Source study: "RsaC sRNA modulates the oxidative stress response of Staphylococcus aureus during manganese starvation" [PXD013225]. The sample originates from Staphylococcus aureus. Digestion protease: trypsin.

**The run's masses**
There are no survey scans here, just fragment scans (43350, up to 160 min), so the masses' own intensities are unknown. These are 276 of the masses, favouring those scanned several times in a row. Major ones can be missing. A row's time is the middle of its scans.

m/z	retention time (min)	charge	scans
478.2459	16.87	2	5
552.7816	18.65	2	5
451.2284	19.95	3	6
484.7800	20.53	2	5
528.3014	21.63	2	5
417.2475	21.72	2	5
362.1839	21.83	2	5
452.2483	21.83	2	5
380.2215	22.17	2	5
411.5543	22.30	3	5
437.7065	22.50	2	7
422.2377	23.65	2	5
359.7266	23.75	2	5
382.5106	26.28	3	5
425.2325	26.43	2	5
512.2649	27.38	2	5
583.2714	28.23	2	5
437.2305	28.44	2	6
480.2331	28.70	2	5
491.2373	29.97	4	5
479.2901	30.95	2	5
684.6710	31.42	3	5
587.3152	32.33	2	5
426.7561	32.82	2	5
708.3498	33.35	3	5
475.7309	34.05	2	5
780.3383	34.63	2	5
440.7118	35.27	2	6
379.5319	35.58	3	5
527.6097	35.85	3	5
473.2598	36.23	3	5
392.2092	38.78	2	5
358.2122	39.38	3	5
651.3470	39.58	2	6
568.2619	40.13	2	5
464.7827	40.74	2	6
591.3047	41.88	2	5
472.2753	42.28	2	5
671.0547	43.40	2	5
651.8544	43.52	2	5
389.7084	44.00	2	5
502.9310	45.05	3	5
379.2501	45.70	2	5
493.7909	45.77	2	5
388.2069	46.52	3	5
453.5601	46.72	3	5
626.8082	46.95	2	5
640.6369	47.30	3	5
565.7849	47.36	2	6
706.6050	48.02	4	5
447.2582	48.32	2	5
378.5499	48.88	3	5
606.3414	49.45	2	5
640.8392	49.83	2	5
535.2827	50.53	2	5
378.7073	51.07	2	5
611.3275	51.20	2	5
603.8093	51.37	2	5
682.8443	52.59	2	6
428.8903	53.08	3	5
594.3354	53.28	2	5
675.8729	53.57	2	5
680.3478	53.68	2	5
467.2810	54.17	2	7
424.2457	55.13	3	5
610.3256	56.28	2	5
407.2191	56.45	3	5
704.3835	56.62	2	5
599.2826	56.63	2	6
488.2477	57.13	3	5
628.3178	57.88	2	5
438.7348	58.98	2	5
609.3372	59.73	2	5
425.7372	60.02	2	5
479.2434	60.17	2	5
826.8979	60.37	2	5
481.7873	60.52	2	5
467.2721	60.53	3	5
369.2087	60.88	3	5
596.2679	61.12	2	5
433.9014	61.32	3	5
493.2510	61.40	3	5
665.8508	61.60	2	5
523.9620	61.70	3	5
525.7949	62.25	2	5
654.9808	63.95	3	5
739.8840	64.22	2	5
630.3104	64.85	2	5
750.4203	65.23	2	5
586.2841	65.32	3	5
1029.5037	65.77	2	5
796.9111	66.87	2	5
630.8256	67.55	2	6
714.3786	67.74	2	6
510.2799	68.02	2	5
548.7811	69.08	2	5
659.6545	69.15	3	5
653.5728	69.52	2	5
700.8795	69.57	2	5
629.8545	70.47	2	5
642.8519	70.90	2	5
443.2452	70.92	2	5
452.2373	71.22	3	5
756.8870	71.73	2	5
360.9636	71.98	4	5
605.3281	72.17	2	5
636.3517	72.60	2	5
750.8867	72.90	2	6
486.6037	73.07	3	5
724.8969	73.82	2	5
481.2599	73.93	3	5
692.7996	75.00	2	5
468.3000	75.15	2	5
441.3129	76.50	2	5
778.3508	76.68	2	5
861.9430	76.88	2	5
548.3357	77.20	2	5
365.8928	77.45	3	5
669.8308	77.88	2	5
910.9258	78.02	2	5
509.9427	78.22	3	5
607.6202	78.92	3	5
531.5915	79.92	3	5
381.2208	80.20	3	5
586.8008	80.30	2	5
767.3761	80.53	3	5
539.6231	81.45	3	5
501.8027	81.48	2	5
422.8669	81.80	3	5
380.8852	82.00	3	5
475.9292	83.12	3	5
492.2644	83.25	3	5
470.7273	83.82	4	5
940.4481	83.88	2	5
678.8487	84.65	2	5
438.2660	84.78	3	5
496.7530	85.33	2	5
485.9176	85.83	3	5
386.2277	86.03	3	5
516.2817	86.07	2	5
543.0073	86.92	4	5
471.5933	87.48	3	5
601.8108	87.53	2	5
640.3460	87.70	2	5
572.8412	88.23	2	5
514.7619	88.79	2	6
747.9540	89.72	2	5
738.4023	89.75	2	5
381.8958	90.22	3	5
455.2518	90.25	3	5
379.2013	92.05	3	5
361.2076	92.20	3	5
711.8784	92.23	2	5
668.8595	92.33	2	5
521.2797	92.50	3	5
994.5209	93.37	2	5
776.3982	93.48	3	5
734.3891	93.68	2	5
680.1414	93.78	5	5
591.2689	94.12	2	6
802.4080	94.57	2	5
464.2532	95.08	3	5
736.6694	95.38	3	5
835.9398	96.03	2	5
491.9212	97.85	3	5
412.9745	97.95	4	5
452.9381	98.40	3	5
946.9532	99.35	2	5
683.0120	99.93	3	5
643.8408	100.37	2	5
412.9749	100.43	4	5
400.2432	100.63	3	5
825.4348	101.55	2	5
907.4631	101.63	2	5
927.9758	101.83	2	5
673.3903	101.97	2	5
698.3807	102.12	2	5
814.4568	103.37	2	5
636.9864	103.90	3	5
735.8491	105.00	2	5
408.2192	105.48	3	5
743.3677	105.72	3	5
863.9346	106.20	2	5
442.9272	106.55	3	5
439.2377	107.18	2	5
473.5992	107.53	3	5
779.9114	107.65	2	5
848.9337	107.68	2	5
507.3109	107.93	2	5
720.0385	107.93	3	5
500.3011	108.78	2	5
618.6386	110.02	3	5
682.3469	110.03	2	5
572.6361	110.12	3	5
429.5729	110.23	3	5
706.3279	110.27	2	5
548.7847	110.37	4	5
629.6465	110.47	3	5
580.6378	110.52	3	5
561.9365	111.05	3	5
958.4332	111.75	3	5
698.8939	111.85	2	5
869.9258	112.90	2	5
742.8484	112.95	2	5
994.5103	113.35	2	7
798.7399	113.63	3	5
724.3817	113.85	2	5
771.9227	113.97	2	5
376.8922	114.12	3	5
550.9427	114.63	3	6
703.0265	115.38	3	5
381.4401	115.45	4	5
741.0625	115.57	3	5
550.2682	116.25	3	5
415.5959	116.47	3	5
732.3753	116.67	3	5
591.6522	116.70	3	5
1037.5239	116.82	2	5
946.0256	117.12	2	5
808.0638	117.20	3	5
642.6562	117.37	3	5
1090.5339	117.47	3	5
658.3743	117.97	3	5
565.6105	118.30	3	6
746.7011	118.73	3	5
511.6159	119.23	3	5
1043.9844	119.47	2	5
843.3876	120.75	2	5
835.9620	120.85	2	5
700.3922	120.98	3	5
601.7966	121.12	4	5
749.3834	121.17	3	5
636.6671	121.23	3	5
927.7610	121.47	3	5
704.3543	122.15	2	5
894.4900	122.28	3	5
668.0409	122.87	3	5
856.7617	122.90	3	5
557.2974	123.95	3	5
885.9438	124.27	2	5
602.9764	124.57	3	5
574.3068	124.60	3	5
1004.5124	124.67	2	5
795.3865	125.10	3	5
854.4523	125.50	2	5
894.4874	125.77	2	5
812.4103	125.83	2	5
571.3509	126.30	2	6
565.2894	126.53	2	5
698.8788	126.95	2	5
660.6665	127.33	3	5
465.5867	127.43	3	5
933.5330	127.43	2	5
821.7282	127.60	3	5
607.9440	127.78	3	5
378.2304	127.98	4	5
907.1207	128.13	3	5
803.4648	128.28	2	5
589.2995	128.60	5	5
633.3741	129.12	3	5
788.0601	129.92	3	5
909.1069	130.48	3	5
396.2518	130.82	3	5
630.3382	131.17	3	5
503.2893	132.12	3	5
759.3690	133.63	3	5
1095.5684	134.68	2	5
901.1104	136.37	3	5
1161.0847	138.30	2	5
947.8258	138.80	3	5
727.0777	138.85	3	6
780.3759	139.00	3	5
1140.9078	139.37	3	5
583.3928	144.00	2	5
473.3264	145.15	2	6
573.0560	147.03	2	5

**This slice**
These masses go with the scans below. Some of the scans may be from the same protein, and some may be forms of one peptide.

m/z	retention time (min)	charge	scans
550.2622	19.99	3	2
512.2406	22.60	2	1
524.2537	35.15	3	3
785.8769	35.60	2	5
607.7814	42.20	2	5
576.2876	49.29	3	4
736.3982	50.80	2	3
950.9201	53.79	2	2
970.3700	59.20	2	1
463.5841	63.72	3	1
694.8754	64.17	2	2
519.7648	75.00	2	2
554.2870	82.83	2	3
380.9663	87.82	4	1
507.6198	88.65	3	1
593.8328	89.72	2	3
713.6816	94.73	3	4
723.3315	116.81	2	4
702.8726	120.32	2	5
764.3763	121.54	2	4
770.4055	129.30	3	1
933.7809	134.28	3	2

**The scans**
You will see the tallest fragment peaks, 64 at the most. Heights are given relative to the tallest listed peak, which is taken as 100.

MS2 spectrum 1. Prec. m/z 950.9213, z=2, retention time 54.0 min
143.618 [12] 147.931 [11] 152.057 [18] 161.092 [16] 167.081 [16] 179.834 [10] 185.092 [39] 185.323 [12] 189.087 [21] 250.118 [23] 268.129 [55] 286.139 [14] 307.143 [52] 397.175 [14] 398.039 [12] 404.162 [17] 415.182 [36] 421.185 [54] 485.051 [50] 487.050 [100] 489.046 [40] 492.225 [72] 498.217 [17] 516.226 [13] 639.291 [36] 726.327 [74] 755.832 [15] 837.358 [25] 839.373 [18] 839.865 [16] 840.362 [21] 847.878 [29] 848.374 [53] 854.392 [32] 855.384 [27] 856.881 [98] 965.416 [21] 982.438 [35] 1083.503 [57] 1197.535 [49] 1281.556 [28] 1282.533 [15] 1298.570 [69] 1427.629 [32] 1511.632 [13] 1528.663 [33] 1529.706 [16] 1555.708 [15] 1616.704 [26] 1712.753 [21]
Identified fragments: 307.143: y2 +C[Carbamidomethyl]K, 421.185: y3 +N, 492.225: y4 +A, 639.291: y5 +F, 726.327: y6 +S, 854.392: y7 +Q, 982.438: y8 +Q, 1083.503: y9 +T, 1197.535: y10 +N, 1298.570: y11 +T, 1427.629: y12 +E, 1528.663: y13 +T, 1712.753: y15 +PS, 856.881: y15^2, 189.087: b2 +TS, 286.139: b3 +P, 404.162: y3-NH3, 837.358: y7-NH3, 965.416: y8-NH3, 1281.556: y11-NH3, 1511.632: y13-NH3, 755.832: y13-H2O^2, 847.878: y15-H2O^2, 848.374: y15-NH3^2, 268.129: b3-H2O, 161.092: a2, 167.081: int. SP-H2O, 185.092: int. SP, 415.182: int. PSTE
Matches: {"TSPSTETNTQQSFANC[Carbamidomethyl]K": "99%"}

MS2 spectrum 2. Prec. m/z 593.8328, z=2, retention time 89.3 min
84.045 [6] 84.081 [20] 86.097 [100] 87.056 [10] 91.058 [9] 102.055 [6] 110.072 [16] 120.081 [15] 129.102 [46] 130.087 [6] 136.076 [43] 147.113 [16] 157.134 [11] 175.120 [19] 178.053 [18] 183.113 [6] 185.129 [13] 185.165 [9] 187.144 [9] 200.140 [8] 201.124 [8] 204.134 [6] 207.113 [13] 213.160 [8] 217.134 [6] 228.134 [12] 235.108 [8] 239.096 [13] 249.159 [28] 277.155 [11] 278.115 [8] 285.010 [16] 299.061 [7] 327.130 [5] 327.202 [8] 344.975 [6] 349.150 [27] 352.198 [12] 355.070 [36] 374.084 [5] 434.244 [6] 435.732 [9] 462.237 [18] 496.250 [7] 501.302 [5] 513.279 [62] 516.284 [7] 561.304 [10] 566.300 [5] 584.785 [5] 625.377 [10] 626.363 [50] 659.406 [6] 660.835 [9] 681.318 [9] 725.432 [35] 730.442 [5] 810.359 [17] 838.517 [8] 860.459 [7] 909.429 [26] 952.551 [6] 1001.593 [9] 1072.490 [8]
Identified fragments: 175.120: y1 +R, 513.279: y5, 626.363: y6 +I, 725.432: y7 +V, 838.517: y8 +L, 952.551: y9 +N, 235.108: b2 +AY, 349.150: b3 +N, 462.237: b4 +L, 561.304: b5 +V, 496.250: y5-NH3, 207.113: a2, 434.244: a4, 185.165: int. LV-CO, 200.140: int. NL-CO, 213.160: int. LV, 228.134: int. NL, 278.115: int. YN, 327.202: int. NLV, 86.097: Imm-L/I, 87.056: Imm-N, 136.076: Imm-Y
Matches: {"AYNLVIPPSGR": "99%"}

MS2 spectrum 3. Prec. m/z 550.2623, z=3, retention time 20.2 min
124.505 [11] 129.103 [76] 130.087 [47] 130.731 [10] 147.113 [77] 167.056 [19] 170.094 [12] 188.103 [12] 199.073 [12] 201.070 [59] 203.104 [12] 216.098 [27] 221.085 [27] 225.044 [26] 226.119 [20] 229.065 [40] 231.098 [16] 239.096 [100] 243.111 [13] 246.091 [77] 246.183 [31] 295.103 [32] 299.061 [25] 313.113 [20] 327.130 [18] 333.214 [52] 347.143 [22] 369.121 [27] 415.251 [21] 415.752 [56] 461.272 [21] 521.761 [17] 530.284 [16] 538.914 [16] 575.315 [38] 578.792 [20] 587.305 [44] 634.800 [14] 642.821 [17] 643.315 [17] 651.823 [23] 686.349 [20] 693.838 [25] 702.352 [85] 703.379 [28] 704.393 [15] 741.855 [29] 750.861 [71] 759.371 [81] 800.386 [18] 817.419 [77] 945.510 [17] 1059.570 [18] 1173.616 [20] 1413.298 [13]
Identified fragments: 147.113: y1 +K, 246.183: y2 +V, 333.214: y3 +S, 461.272: y4 +Q, 575.315: y5 +N, 703.379: y6 +Q, 817.419: y7 +N, 945.510: y8 +K, 1059.570: y9 +N, 530.284: y9^2, 1173.616: y10 +N, 587.305: y10^2, 651.823: y11^2 +E, 702.352: y12^2 +T, 759.371: y13^2 +N, 246.091: b2 +MN, 347.143: b3 +T, 129.103: y1-H2O, 130.087: y1-NH3, 686.349: y6-NH3, 800.386: y7-NH3, 521.761: y9-NH3^2, 578.792: y10-NH3^2, 642.821: y11-H2O^2, 643.315: y11-NH3^2, 693.838: y12-NH3^2, 750.861: y13-NH3^2, 229.065: b2-NH3, 188.103: int. NT-CO, 203.104: int. TE-CO, 216.098: int. NT, 231.098: int. TE, 243.111: int. NQ
Matches: {"MNTENNKNQNQSVK": "99%"}

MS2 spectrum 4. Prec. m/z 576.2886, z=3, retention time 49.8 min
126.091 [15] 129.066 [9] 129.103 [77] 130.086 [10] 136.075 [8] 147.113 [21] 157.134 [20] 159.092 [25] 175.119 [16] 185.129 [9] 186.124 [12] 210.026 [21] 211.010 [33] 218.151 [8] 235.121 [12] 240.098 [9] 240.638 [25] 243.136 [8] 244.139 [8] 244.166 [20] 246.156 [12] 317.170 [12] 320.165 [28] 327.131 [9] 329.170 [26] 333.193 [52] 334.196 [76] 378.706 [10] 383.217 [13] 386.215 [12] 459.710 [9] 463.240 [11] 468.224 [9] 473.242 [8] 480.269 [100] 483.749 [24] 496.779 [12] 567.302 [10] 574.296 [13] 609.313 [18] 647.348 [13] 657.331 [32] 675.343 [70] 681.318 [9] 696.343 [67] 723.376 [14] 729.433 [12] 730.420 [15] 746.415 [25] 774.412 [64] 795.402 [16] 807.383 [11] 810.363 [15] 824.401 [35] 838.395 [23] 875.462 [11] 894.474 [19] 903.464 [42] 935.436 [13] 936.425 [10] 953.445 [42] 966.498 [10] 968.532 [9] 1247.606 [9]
Identified fragments: 175.119: y1 +R, 246.156: y2 +A, 383.217: y3 +H, 480.269: y4 +P, 240.638: y4^2, 609.313: y5 +E, 696.343: y6 +S, 824.401: y7 +Q, 953.445: y8 +E, 386.215: b3 +RTQ, 574.296: b5 +ST, 675.343: b6 +T, 774.412: b7 +V, 463.240: y4-NH3, 807.383: y7-NH3, 935.436: y8-H2O, 936.425: y8-NH3, 468.224: y8-H2O^2, 657.331: b6-H2O, 329.170: b6-H2O^2, 378.706: b7-H2O^2, 647.348: a6, 746.415: a7, 235.121: int. PH
Matches: {"RTQSTTVEQSEPHAR": "99%"}

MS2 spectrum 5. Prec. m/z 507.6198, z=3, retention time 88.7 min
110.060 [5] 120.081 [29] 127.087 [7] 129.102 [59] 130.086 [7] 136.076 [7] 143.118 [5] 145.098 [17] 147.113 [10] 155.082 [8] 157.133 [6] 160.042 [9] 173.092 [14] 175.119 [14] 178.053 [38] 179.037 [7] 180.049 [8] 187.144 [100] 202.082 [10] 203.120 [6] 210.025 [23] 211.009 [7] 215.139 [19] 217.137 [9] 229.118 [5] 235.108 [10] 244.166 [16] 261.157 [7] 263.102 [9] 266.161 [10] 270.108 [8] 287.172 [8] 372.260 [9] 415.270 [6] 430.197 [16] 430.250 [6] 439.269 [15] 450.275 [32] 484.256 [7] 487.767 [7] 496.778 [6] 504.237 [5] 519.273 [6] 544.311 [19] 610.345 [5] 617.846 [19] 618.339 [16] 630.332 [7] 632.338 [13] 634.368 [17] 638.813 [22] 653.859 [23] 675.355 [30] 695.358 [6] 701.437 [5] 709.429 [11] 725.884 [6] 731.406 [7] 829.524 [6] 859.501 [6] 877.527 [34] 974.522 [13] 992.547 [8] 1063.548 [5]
Identified fragments: 147.113: y1 +K, 244.166: y2 +P, 372.260: y3 +K, 709.429: y6 +SLH, 877.527: y8 +PA, 439.269: y8^2, 992.547: y9 +D, 496.778: y9^2, 610.345: y12^2 +GGL, 653.859: y13^2 +S, 215.139: b2 +TL, 129.102: y1-H2O, 130.086: y1-NH3, 487.767: y9-H2O^2, 544.311: y10-H2O^2, 630.332: b13-H2O^2, 187.144: a2, 202.082: int. SGG, 634.368: int. PASLHK
Matches: {"TLSGGLDPASLHKPK": "99%"}

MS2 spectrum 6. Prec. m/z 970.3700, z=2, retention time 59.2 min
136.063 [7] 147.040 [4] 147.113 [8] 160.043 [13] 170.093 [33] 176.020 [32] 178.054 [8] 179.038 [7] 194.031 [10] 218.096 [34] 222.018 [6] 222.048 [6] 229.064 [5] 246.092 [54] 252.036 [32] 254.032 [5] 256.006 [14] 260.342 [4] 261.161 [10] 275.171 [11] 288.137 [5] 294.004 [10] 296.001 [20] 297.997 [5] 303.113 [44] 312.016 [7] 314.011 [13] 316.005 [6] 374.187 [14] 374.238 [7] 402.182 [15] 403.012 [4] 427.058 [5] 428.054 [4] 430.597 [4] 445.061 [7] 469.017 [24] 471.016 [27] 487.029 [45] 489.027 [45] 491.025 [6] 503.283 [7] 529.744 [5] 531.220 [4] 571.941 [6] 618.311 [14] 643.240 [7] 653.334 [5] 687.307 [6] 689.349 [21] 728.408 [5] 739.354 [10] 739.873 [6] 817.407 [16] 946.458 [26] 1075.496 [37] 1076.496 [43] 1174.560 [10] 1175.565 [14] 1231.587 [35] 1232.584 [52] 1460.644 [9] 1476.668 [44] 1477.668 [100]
Identified fragments: none made
Matches: none found

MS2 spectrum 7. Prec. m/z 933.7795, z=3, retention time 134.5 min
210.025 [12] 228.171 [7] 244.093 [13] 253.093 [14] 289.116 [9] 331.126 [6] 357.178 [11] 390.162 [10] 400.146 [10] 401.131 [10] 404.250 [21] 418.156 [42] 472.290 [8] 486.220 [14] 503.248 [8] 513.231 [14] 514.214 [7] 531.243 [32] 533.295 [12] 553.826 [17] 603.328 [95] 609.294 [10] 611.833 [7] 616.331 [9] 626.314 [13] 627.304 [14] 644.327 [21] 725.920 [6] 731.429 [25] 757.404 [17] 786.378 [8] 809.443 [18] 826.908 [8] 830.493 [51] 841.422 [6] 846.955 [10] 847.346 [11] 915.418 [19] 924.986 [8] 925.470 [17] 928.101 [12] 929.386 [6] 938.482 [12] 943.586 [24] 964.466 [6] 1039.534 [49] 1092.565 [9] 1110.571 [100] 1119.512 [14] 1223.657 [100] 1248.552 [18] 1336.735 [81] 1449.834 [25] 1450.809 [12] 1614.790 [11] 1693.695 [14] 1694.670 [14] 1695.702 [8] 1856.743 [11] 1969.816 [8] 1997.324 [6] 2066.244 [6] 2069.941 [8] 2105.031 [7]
Identified fragments: 603.328: y5, 731.429: y6 +K, 830.493: y7 +V, 943.586: y8 +I, 472.290: y8^2, 553.826: y9^2 +Y, 786.378: b7, 915.418: b8 +E, 1119.512: b10 +GF, 1248.552: b11 +E, 1693.695: b16, 847.346: b16^2, 1856.743: b17 +Y, 1969.816: b18 +I, 928.101: precursor-NH3^3, 244.093: int. GAD, 331.126: int. SGAD
Matches: {"GEETNRVEGFESGADDYIVKPFSPR": "90%"}

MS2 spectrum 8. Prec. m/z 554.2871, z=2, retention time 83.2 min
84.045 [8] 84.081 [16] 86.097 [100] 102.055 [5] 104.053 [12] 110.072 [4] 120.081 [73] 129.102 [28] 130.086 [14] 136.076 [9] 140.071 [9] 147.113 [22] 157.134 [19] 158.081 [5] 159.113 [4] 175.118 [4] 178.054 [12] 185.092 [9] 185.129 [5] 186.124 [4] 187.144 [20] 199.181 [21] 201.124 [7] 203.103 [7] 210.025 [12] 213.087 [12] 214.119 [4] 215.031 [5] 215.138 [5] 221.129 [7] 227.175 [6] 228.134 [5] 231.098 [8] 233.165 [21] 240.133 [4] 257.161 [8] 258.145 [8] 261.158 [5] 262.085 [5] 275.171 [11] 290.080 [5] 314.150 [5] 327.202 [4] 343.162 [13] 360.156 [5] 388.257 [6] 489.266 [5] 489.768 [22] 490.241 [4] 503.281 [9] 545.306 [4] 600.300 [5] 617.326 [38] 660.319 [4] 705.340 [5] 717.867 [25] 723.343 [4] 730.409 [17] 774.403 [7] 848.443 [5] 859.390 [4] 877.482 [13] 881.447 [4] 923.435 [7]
Identified fragments: 147.113: y1 +K, 275.171: y2 +Q, 388.257: y3 +I, 503.281: y4 +D, 617.326: y5 +N, 730.409: y6 +I, 877.482: y7 +F, 489.768: y8^2 +T, 231.098: b2 +ET, 129.102: y1-H2O, 130.086: y1-NH3, 257.161: y2-H2O, 258.145: y2-NH3, 600.300: y5-NH3, 213.087: b2-H2O, 360.156: b3-H2O, 102.055: a1, 203.103: a2, 228.134: int. IN, 233.165: int. FI-CO, 261.158: int. FI, 343.162: int. IND, 84.045: Imm-E-H2O, 84.081: Imm-K-NH3, 86.097: Imm-L/I, 120.081: Imm-F
Matches: {"ETFINDIQK": "99%"}

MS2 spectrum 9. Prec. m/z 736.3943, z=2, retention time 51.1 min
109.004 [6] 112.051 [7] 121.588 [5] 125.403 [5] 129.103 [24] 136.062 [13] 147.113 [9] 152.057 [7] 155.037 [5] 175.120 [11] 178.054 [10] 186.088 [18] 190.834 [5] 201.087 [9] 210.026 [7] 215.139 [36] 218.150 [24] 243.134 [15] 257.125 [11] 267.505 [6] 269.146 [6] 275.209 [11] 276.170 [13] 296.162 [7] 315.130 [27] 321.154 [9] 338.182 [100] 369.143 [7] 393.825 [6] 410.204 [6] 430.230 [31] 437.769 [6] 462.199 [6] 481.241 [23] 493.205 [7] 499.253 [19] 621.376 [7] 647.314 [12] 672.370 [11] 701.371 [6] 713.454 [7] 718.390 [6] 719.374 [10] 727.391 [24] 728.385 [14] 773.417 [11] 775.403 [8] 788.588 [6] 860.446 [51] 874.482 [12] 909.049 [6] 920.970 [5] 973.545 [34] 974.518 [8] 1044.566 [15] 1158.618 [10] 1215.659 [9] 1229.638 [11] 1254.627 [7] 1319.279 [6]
Identified fragments: 147.113: y1 +K, 218.150: y2 +A, 430.230: y4 +PD, 672.370: y6 +NK, 773.417: y7 +T, 860.446: y8 +S, 973.545: y9 +I, 1044.566: y10 +A, 1158.618: y11 +N, 1229.638: y12 +A, 243.134: b2 +EI, 499.253: b5 +ANA, 1254.627: b12, 129.103: y1-H2O, 296.162: b3-H2O, 410.204: b4-H2O, 481.241: b5-H2O, 215.139: a2, 727.391: precursor-H2O^2, 186.088: int. AN, 257.125: int. ANA
Matches: {"EIANAISTNKPDAK": "99%"}

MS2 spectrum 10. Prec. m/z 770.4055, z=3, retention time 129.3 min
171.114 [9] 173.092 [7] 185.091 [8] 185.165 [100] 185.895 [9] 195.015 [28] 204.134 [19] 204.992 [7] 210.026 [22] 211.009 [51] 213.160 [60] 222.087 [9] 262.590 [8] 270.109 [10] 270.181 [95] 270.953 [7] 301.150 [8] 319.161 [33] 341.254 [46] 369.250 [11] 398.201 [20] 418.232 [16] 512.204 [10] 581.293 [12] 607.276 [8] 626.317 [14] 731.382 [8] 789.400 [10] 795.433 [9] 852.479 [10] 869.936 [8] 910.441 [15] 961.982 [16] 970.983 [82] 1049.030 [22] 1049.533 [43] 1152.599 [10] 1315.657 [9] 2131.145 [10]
Identified fragments: 204.134: y2 +GK, 1152.599: y10, 1315.657: y11 +Y, 970.983: y17^2, 1049.030: y19^2 +GV, 213.160: b2 +VI, 270.181: b3 +G, 369.250: b4 +V, 301.150: y3-NH3, 961.982: y17-H2O^2, 185.165: a2, 341.254: a4, 171.114: int. IG, 270.109: int. PGD, 398.201: int. PGDK, 626.317: int. PGDKVE, 1049.533: y19^2 M+1
Matches: {"VIGVPGDKVEYKDDTLYVNGK": "90%"}

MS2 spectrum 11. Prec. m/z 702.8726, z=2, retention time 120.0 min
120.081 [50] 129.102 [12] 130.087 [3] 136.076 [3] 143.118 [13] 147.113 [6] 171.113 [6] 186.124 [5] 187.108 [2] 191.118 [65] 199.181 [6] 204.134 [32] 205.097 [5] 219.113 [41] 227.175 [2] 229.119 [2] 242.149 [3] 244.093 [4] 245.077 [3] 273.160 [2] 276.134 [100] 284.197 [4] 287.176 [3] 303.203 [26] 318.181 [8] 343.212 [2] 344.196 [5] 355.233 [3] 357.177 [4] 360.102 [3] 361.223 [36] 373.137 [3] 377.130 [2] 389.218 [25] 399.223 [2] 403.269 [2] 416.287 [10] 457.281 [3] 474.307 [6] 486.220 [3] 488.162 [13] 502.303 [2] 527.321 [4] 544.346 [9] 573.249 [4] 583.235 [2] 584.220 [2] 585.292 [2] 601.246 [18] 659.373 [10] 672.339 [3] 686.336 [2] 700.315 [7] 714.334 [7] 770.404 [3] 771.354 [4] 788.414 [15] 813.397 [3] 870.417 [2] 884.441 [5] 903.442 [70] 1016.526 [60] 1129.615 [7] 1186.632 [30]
Identified fragments: 147.113: y1 +K, 204.134: y2 +G, 303.203: y3 +V, 416.287: y4 +I, 544.346: y5 +Q, 659.373: y6 +D, 788.414: y7 +E, 903.442: y8 +D, 1016.526: y9 +I, 1129.615: y10 +L, 1186.632: y11 +G, 219.113: b2 +AF, 276.134: b3 +G, 389.218: b4 +L, 502.303: b5 +I, 129.102: y1-H2O, 130.087: y1-NH3, 186.124: y2-H2O, 187.108: y2-NH3, 527.321: y5-NH3, 770.404: y7-H2O, 191.118: a2, 361.223: a4, 474.307: a5, 143.118: int. GL-CO, 171.113: int. GL, 199.181: int. LI-CO, 205.097: int. FG, 227.175: int. LI, 229.119: int. ID, 242.149: int. QI, 244.093: int. DQ, 245.077: int. DE, 284.197: int. GLI, 318.181: int. FGL, 357.177: int. DQI, 360.102: int. DED, 373.137: int. EDQ, 399.223: int. GLID, 486.220: int. EDQI, 488.162: int. DEDQ, 120.081: Imm-F
Matches: {"AFGLIDEDQIVGK": "99%"}

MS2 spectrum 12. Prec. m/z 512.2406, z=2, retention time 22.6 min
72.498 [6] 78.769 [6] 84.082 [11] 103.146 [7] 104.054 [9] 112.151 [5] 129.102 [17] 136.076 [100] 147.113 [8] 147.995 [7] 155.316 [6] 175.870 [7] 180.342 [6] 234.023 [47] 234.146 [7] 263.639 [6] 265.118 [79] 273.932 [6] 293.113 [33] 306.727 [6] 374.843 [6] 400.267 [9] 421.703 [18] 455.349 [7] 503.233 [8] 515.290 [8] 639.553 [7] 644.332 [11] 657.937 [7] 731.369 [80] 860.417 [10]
Identified fragments: 147.113: y1 +K, 400.267: y3 +RP, 515.290: y4 +D, 644.332: y5 +E, 731.369: y6 +S, 860.417: y7 +E, 293.113: b2 +YE, 129.102: y1-H2O, 421.703: y7-H2O^2, 265.118: a2, 503.233: precursor-H2O^2, 84.082: Imm-K-NH3, 136.076: Imm-Y
Matches: {"YESEDRPK": "99%"}

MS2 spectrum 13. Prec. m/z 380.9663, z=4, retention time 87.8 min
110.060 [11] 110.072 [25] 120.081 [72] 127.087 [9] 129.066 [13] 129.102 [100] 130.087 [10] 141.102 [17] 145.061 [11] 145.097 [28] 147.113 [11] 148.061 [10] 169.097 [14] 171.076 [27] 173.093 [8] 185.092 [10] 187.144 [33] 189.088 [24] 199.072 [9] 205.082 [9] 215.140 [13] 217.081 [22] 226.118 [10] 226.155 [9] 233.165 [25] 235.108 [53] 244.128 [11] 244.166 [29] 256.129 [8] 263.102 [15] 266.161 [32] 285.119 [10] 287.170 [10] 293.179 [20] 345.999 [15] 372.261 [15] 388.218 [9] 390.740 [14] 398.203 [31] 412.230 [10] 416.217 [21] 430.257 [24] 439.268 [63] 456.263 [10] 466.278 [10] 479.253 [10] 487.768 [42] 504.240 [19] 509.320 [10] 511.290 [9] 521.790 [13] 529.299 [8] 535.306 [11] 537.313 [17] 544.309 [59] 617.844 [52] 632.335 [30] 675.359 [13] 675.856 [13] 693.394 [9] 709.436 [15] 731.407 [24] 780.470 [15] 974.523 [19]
Same neutral mass as scan 5, at another charge. Recurring here: scan 5's b2, y1, y2, y3, y6 and y8^2.
Identified fragments: 147.113: y1 +K, 244.166: y2 +P, 372.261: y3 +K, 509.320: y4 +H, 709.436: y6 +SL, 780.470: y7 +A, 390.740: y7^2, 439.268: y8^2 +P, 293.179: y8^3, 388.218: y11^3 +GLD, 215.140: b2 +TL, 416.217: b5 +SGG, 529.299: b6 +L, 129.102: y1-H2O, 130.087: y1-NH3, 226.155: y2-H2O, 430.257: y8-H2O^2, 487.768: y9-H2O^2, 544.309: y10-H2O^2, 398.203: b5-H2O, 511.290: b6-H2O, 187.144: a2, 256.129: int. PAS, 466.278: int. SLHK, 110.072: Imm-H
Matches: {"TLSGGLDPASLHKPK": "99%"}

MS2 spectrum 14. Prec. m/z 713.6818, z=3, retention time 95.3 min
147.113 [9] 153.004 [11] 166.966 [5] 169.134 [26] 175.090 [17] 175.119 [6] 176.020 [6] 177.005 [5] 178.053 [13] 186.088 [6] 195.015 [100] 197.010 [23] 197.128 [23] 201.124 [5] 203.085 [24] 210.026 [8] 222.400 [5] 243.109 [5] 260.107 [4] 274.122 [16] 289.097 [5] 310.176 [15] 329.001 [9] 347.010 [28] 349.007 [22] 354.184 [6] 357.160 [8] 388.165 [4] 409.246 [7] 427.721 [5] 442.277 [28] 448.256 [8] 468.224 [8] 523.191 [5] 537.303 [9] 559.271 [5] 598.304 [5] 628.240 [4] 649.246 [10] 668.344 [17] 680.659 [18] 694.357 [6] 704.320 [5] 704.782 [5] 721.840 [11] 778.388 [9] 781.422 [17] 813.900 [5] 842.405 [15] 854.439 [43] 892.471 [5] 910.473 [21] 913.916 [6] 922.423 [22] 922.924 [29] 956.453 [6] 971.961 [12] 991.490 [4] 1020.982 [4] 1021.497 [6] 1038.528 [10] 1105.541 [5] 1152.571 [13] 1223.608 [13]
Identified fragments: 175.119: y1 +R, 442.277: y4 +IGP, 854.439: y8, 427.721: y8^2, 991.490: y9 +H, 1105.541: y10 +N, 721.840: y13^2 +SSY, 778.388: y14^2 +I, 813.900: y15^2 +A, 842.405: y16^2 +G, 922.423: y17^2 +C[Carbamidomethyl], 971.961: y18^2 +V, 680.659: y19^3 +P, 197.128: b2 +VP, 913.916: y17-NH3^2, 169.134: a2, 289.097: int. C[Carbamidomethyl]GA, 357.160: int. PVC[Carbamidomethyl], 388.165: int. VC[Carbamidomethyl]GA, 598.304: int. PVC[Carbamidomethyl]GAI, 922.924: y17^2 M+1
Matches: {"VPVC[Carbamidomethyl]GAISSYNHPEADIGPR": "99%"}

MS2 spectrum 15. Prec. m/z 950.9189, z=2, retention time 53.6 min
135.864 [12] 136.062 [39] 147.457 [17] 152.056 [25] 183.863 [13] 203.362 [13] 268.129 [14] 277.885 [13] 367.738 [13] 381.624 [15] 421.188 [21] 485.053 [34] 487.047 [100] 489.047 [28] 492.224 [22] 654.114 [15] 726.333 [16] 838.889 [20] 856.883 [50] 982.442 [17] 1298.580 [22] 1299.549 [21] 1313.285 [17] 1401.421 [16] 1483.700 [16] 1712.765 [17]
The same precursor as scan 1 and at about the same time. Recurring here: that scan's y3, y4, y6, y8, y11, y15 and y15^2.
Identified fragments: 421.188: y3 +NC[Carbamidomethyl]K, 492.224: y4 +A, 726.333: y6 +SF, 982.442: y8 +QQ, 1298.580: y11 +TNT, 1712.765: y15, 856.883: y15^2, 268.129: b3-H2O
Matches: {"TSPSTETNTQQSFANC[Carbamidomethyl]K": "90%"}

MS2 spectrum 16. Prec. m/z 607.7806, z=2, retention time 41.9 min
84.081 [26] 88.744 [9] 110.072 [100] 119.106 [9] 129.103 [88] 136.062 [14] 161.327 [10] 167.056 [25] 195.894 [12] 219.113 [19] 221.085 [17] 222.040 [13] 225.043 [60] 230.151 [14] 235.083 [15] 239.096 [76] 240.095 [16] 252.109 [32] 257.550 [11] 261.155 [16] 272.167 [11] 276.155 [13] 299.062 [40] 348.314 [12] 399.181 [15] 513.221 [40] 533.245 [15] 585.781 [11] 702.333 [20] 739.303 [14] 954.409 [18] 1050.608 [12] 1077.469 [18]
Identified fragments: 261.155: y2 +KN, 702.333: y6, 252.109: b2 +HN, 399.181: b3 +F, 513.221: b4 +N, 739.303: b6 +PE, 954.409: b8 +NT, 235.083: b2-NH3, 533.245: b9-NH3^2, 84.081: Imm-K-NH3, 110.072: Imm-H
Matches: {"HNFNPENTKN": "99%"}

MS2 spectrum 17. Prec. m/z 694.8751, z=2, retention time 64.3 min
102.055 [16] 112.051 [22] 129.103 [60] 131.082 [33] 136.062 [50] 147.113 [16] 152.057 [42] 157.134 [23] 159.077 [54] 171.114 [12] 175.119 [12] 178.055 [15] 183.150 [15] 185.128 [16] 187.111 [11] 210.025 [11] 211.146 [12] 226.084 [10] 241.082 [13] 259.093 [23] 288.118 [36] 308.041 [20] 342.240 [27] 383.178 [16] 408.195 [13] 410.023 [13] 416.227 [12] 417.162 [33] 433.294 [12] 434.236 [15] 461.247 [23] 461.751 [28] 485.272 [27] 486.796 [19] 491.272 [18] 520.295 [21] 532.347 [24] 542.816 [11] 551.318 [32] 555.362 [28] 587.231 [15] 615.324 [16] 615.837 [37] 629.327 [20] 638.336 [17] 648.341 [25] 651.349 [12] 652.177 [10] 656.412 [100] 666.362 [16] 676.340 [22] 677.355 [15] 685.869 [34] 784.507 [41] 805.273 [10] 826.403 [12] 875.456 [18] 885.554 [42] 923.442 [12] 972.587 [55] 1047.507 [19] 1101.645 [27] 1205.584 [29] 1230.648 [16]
Identified fragments: 342.240: y3 +PII, 555.362: y5 +GR, 656.412: y6 +T, 784.507: y7 +K, 885.554: y8 +T, 972.587: y9 +S, 486.796: y9^2, 551.318: y10^2 +E, 615.837: y11^2 +E, 159.077: b2 +SA, 288.118: b3 +E, 417.162: b4 +E, 1047.507: b10, 629.327: b12^2 +PI, 587.231: b6-H2O, 131.082: a2, 685.869: precursor-H2O^2, 183.150: int. PI-CO, 211.146: int. PI, 241.082: int. EE-H2O, 259.093: int. EE, 102.055: Imm-E
Matches: {"SAEESTKTGRPII": "99%"}

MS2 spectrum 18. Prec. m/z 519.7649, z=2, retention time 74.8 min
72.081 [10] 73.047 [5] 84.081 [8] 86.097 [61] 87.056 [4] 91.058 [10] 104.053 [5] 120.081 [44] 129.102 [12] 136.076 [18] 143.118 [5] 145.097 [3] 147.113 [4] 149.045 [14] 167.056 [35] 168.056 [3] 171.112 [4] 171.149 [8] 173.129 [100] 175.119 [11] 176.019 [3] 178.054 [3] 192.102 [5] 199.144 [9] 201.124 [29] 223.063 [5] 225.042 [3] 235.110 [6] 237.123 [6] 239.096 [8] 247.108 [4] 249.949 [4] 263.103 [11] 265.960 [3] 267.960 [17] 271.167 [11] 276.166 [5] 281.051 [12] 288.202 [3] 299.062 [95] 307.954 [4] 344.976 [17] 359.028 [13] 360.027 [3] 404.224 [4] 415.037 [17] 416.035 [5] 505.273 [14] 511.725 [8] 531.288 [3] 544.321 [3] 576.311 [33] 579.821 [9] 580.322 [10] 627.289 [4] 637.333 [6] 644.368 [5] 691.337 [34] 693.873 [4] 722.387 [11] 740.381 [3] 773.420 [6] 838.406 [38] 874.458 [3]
Identified fragments: none made
Matches: unidentified

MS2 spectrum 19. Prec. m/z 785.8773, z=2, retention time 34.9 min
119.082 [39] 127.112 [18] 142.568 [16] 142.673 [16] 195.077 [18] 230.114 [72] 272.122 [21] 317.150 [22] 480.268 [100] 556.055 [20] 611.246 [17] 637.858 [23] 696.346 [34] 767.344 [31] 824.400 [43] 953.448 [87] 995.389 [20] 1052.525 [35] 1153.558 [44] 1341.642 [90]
Compared with scan 4, this peptide measures about 156.10 Da lighter. Recurring here: that scan's y4, y6, y7 and y8. Moved by the same mass: scan 4's b3 to 230.114 (b2 here).
Identified fragments: 480.268: y4, 696.346: y6 +SE, 824.400: y7 +Q, 953.448: y8 +E, 1052.525: y9 +V, 1153.558: y10 +T, 1341.642: y12 +ST, 230.114: b2 +TQ, 317.150: b3 +S
Matches: {"TQSTTVEQSEPHAR": "99%"}

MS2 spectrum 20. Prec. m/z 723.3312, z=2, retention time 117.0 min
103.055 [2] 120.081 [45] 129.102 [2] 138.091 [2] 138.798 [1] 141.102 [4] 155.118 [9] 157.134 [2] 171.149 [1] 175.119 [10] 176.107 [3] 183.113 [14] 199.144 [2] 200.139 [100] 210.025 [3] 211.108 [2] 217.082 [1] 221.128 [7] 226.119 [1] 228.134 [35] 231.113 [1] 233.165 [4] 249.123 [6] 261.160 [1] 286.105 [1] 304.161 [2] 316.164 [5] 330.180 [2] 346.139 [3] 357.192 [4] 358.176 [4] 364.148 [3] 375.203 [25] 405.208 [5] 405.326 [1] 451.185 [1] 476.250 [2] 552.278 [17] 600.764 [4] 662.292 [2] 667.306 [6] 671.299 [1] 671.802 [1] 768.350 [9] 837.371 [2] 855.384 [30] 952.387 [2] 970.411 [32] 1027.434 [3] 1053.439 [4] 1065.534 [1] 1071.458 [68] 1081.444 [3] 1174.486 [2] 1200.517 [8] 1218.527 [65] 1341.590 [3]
Identified fragments: 175.119: y1 +R, 304.161: y2 +E, 405.208: y3 +T, 552.278: y4 +F, 667.306: y5 +D, 768.350: y6 +T, 855.384: y7 +S, 970.411: y8 +D, 1071.458: y9 +T, 1218.527: y10 +F, 228.134: b2 +NL, 375.203: b3 +F, 476.250: b4 +T, 837.371: y7-H2O, 1053.439: y9-H2O, 1200.517: y10-H2O, 600.764: y10-H2O^2, 211.108: b2-NH3, 357.192: b3-H2O, 358.176: b3-NH3, 200.139: a2, 217.082: int. TD, 221.128: int. FT-CO, 231.113: int. FT-H2O, 233.165: int. LF-CO, 249.123: int. FT, 261.160: int. LF, 346.139: int. FTD-H2O, 364.148: int. FTD, 451.185: int. FTDS, 120.081: Imm-F
Matches: {"NLFTDSTDFTER": "99%"}

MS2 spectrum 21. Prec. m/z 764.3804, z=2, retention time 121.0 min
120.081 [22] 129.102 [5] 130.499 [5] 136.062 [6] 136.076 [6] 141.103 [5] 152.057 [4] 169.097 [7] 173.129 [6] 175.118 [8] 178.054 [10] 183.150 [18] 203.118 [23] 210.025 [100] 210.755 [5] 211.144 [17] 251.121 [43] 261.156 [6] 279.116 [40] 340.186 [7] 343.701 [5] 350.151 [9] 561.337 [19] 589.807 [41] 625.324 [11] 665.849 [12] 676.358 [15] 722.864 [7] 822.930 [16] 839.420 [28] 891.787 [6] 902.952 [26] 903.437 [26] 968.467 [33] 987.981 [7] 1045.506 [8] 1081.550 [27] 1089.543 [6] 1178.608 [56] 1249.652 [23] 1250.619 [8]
Identified fragments: 175.118: y1 +R, 561.337: y5, 676.358: y6 +D, 839.420: y7 +Y, 968.467: y8 +E, 1081.550: y9 +L, 1178.608: y10 +P, 589.807: y10^2, 1249.652: y11 +A, 625.324: y11^2, 279.116: b2 +FM, 350.151: b3 +A, 251.121: a2, 141.103: int. AP-CO, 169.097: int. AP, 183.150: int. PL-CO, 211.144: int. PL, 340.186: int. PLE, 120.081: Imm-F, 136.076: Imm-Y
Matches: {"FMAPLEYDTITAR": "99%"}

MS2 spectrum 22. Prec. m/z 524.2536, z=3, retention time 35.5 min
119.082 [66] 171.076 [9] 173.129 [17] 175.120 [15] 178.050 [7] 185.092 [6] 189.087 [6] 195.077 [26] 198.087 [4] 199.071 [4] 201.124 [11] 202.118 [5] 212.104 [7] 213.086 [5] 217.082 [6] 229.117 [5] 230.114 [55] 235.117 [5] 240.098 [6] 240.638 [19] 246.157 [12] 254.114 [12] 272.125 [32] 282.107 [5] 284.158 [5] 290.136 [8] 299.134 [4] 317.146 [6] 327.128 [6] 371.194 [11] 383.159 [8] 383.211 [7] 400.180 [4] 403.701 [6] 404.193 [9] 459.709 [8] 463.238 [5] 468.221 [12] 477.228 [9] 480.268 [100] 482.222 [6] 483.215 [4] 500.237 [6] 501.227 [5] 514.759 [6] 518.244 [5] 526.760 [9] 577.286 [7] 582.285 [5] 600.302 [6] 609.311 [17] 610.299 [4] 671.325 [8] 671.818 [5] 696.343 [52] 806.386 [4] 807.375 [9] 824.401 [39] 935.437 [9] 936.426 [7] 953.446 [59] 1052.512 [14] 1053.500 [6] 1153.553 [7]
The same neutral mass as scan 19, at another charge. The peaks in common include that scan's b2, b3, y4, y6, y7, y8, y9 and y10.
Identified fragments: 175.120: y1 +R, 246.157: y2 +A, 383.211: y3 +H, 480.268: y4 +P, 240.638: y4^2, 609.311: y5 +E, 696.343: y6 +S, 824.401: y7 +Q, 953.446: y8 +E, 477.228: y8^2, 1052.512: y9 +V, 526.760: y9^2, 1153.553: y10 +T, 577.286: y10^2, 671.325: y12^2 +ST, 230.114: b2 +TQ, 317.146: b3 +S, 463.238: y4-NH3, 806.386: y7-H2O, 807.375: y7-NH3, 403.701: y7-H2O^2, 404.193: y7-NH3^2, 935.437: y8-H2O, 936.426: y8-NH3, 468.221: y8-H2O^2, 212.104: b2-H2O, 213.086: b2-NH3, 299.134: b3-H2O, 400.180: b4-H2O, 501.227: b5-H2O, 600.302: b6-H2O, 202.118: a2, 171.076: int. ST-H2O, 173.129: int. TV-CO, 189.087: int. ST, 199.071: int. SE-H2O, 201.124: int. TV, 217.082: int. SE, 229.117: int. VE, 272.125: int. STT-H2O, 290.136: int. STT
Matches: {"TQSTTVEQSEPHAR": "99%"}

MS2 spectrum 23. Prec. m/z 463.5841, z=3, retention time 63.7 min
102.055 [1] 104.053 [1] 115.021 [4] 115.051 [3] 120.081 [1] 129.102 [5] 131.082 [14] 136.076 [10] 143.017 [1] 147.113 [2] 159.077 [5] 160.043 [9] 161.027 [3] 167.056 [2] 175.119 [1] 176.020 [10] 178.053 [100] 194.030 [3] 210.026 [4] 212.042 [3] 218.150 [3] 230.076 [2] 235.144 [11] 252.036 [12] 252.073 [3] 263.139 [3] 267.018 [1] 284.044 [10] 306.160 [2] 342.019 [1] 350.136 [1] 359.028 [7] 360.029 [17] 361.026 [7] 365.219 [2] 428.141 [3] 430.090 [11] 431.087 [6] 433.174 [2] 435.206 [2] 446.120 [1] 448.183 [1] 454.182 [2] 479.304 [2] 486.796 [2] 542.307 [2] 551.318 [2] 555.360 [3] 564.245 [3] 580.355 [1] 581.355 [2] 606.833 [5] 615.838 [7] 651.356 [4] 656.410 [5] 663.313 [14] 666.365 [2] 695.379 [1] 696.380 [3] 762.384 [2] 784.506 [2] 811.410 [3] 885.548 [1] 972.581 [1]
The same neutral mass as scan 17, at another charge. Shared peaks include that scan's y5, y6, y7, y8, y9, y9^2, y10^2 and y11^2.
Identified fragments: 555.360: y5, 656.410: y6 +T, 784.506: y7 +K, 885.548: y8 +T, 972.581: y9 +S, 486.796: y9^2, 551.318: y10^2 +E, 615.838: y11^2 +E, 651.356: y12^2 +A, 159.077: b2 +SA, 542.307: y10-H2O^2, 606.833: y11-H2O^2, 131.082: a2, 102.055: Imm-E
Matches: {"SAEESTKTGRPII": "90%"}

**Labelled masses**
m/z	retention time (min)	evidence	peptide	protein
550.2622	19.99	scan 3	MNTENNKNQNQSVK	Calcium-binding protein (A0A2C9TRY8)
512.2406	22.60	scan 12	YESEDRPK	Insulinase family protein (A0AB37XNM0)
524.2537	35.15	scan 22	TQSTTVEQSEPHAR	srrA
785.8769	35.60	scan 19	TQSTTVEQSEPHAR	srrA
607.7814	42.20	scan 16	HNFNPENTKN	spsB
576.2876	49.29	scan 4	RTQSTTVEQSEPHAR	srrA
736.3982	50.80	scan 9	EIANAISTNKPDAK	Transcription termination factor Rho (A0A133PU93)
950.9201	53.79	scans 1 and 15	TSPSTETNTQQSFANC[Carbamidomethyl]K	Calcium-binding protein (A0A2C9TRY8)
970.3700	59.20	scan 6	unknown	-
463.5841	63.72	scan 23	SAEESTKTGRPII	Transcription termination factor Rho (A0A133PU93)
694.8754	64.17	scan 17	SAEESTKTGRPII	Transcription termination factor Rho (A0A133PU93)
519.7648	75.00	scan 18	unknown	-
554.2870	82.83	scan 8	ETFINDIQK	Insulinase family protein (A0AB37XNM0)
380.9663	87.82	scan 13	TLSGGLDPASLHKPK	Transcription termination factor Rho (A0A133PU93)
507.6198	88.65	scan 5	TLSGGLDPASLHKPK	Transcription termination factor Rho (A0A133PU93)
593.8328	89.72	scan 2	AYNLVIPPSGR	Transcription termination factor Rho (A0A133PU93)
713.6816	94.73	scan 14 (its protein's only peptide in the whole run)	VPVC[Carbamidomethyl]GAISSYNHPEADIGPR	curA (rests on one peptide)
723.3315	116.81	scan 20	NLFTDSTDFTER	Transcription termination factor Rho (A0A133PU93)
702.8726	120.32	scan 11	AFGLIDEDQIVGK	spsB
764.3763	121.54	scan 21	FMAPLEYDTITAR	Insulinase family protein (A0AB37XNM0)
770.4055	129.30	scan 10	VIGVPGDKVEYKDDTLYVNGK	spsB (or a close relative)
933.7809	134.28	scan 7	GEETNRVEGFESGADDYIVKPFSPR	srrA

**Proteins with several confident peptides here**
- Scans 1, 3 and 15: 2 peptides of Calcium-binding protein (EP54_13365, A0A2C9TRY8). These scans cover residues 1-14 and 153-169 of its 204 residues.
- Scans 2, 5, 9, 13, 17, 20 and 23: 5 peptides of Transcription termination factor Rho (rho_1, A0A133PU93). These scans cover residues 203-216, 287-312, 399-410 and 431-443 of its 443 residues.
- Scans 4, 7, 19 and 22: 3 peptides of Transcriptional regulatory protein SrrA (srrA, Q9L524). These scans cover residues 83-107 and 119-133 of its 241 residues.
- Scans 8, 12 and 21: 3 peptides of Insulinase family protein (EIH03_14370, A0AB37XNM0). These scans cover residues 30-42, 362-369 and 388-396 of its 423 residues.
- Scans 10, 11 and 16: 3 peptides of Signal peptidase IB (spsB, P0A070). These scans cover residues 79-99, 157-169 and 182-191 of its 191 residues. 1 of the peptides could also come from a close relative.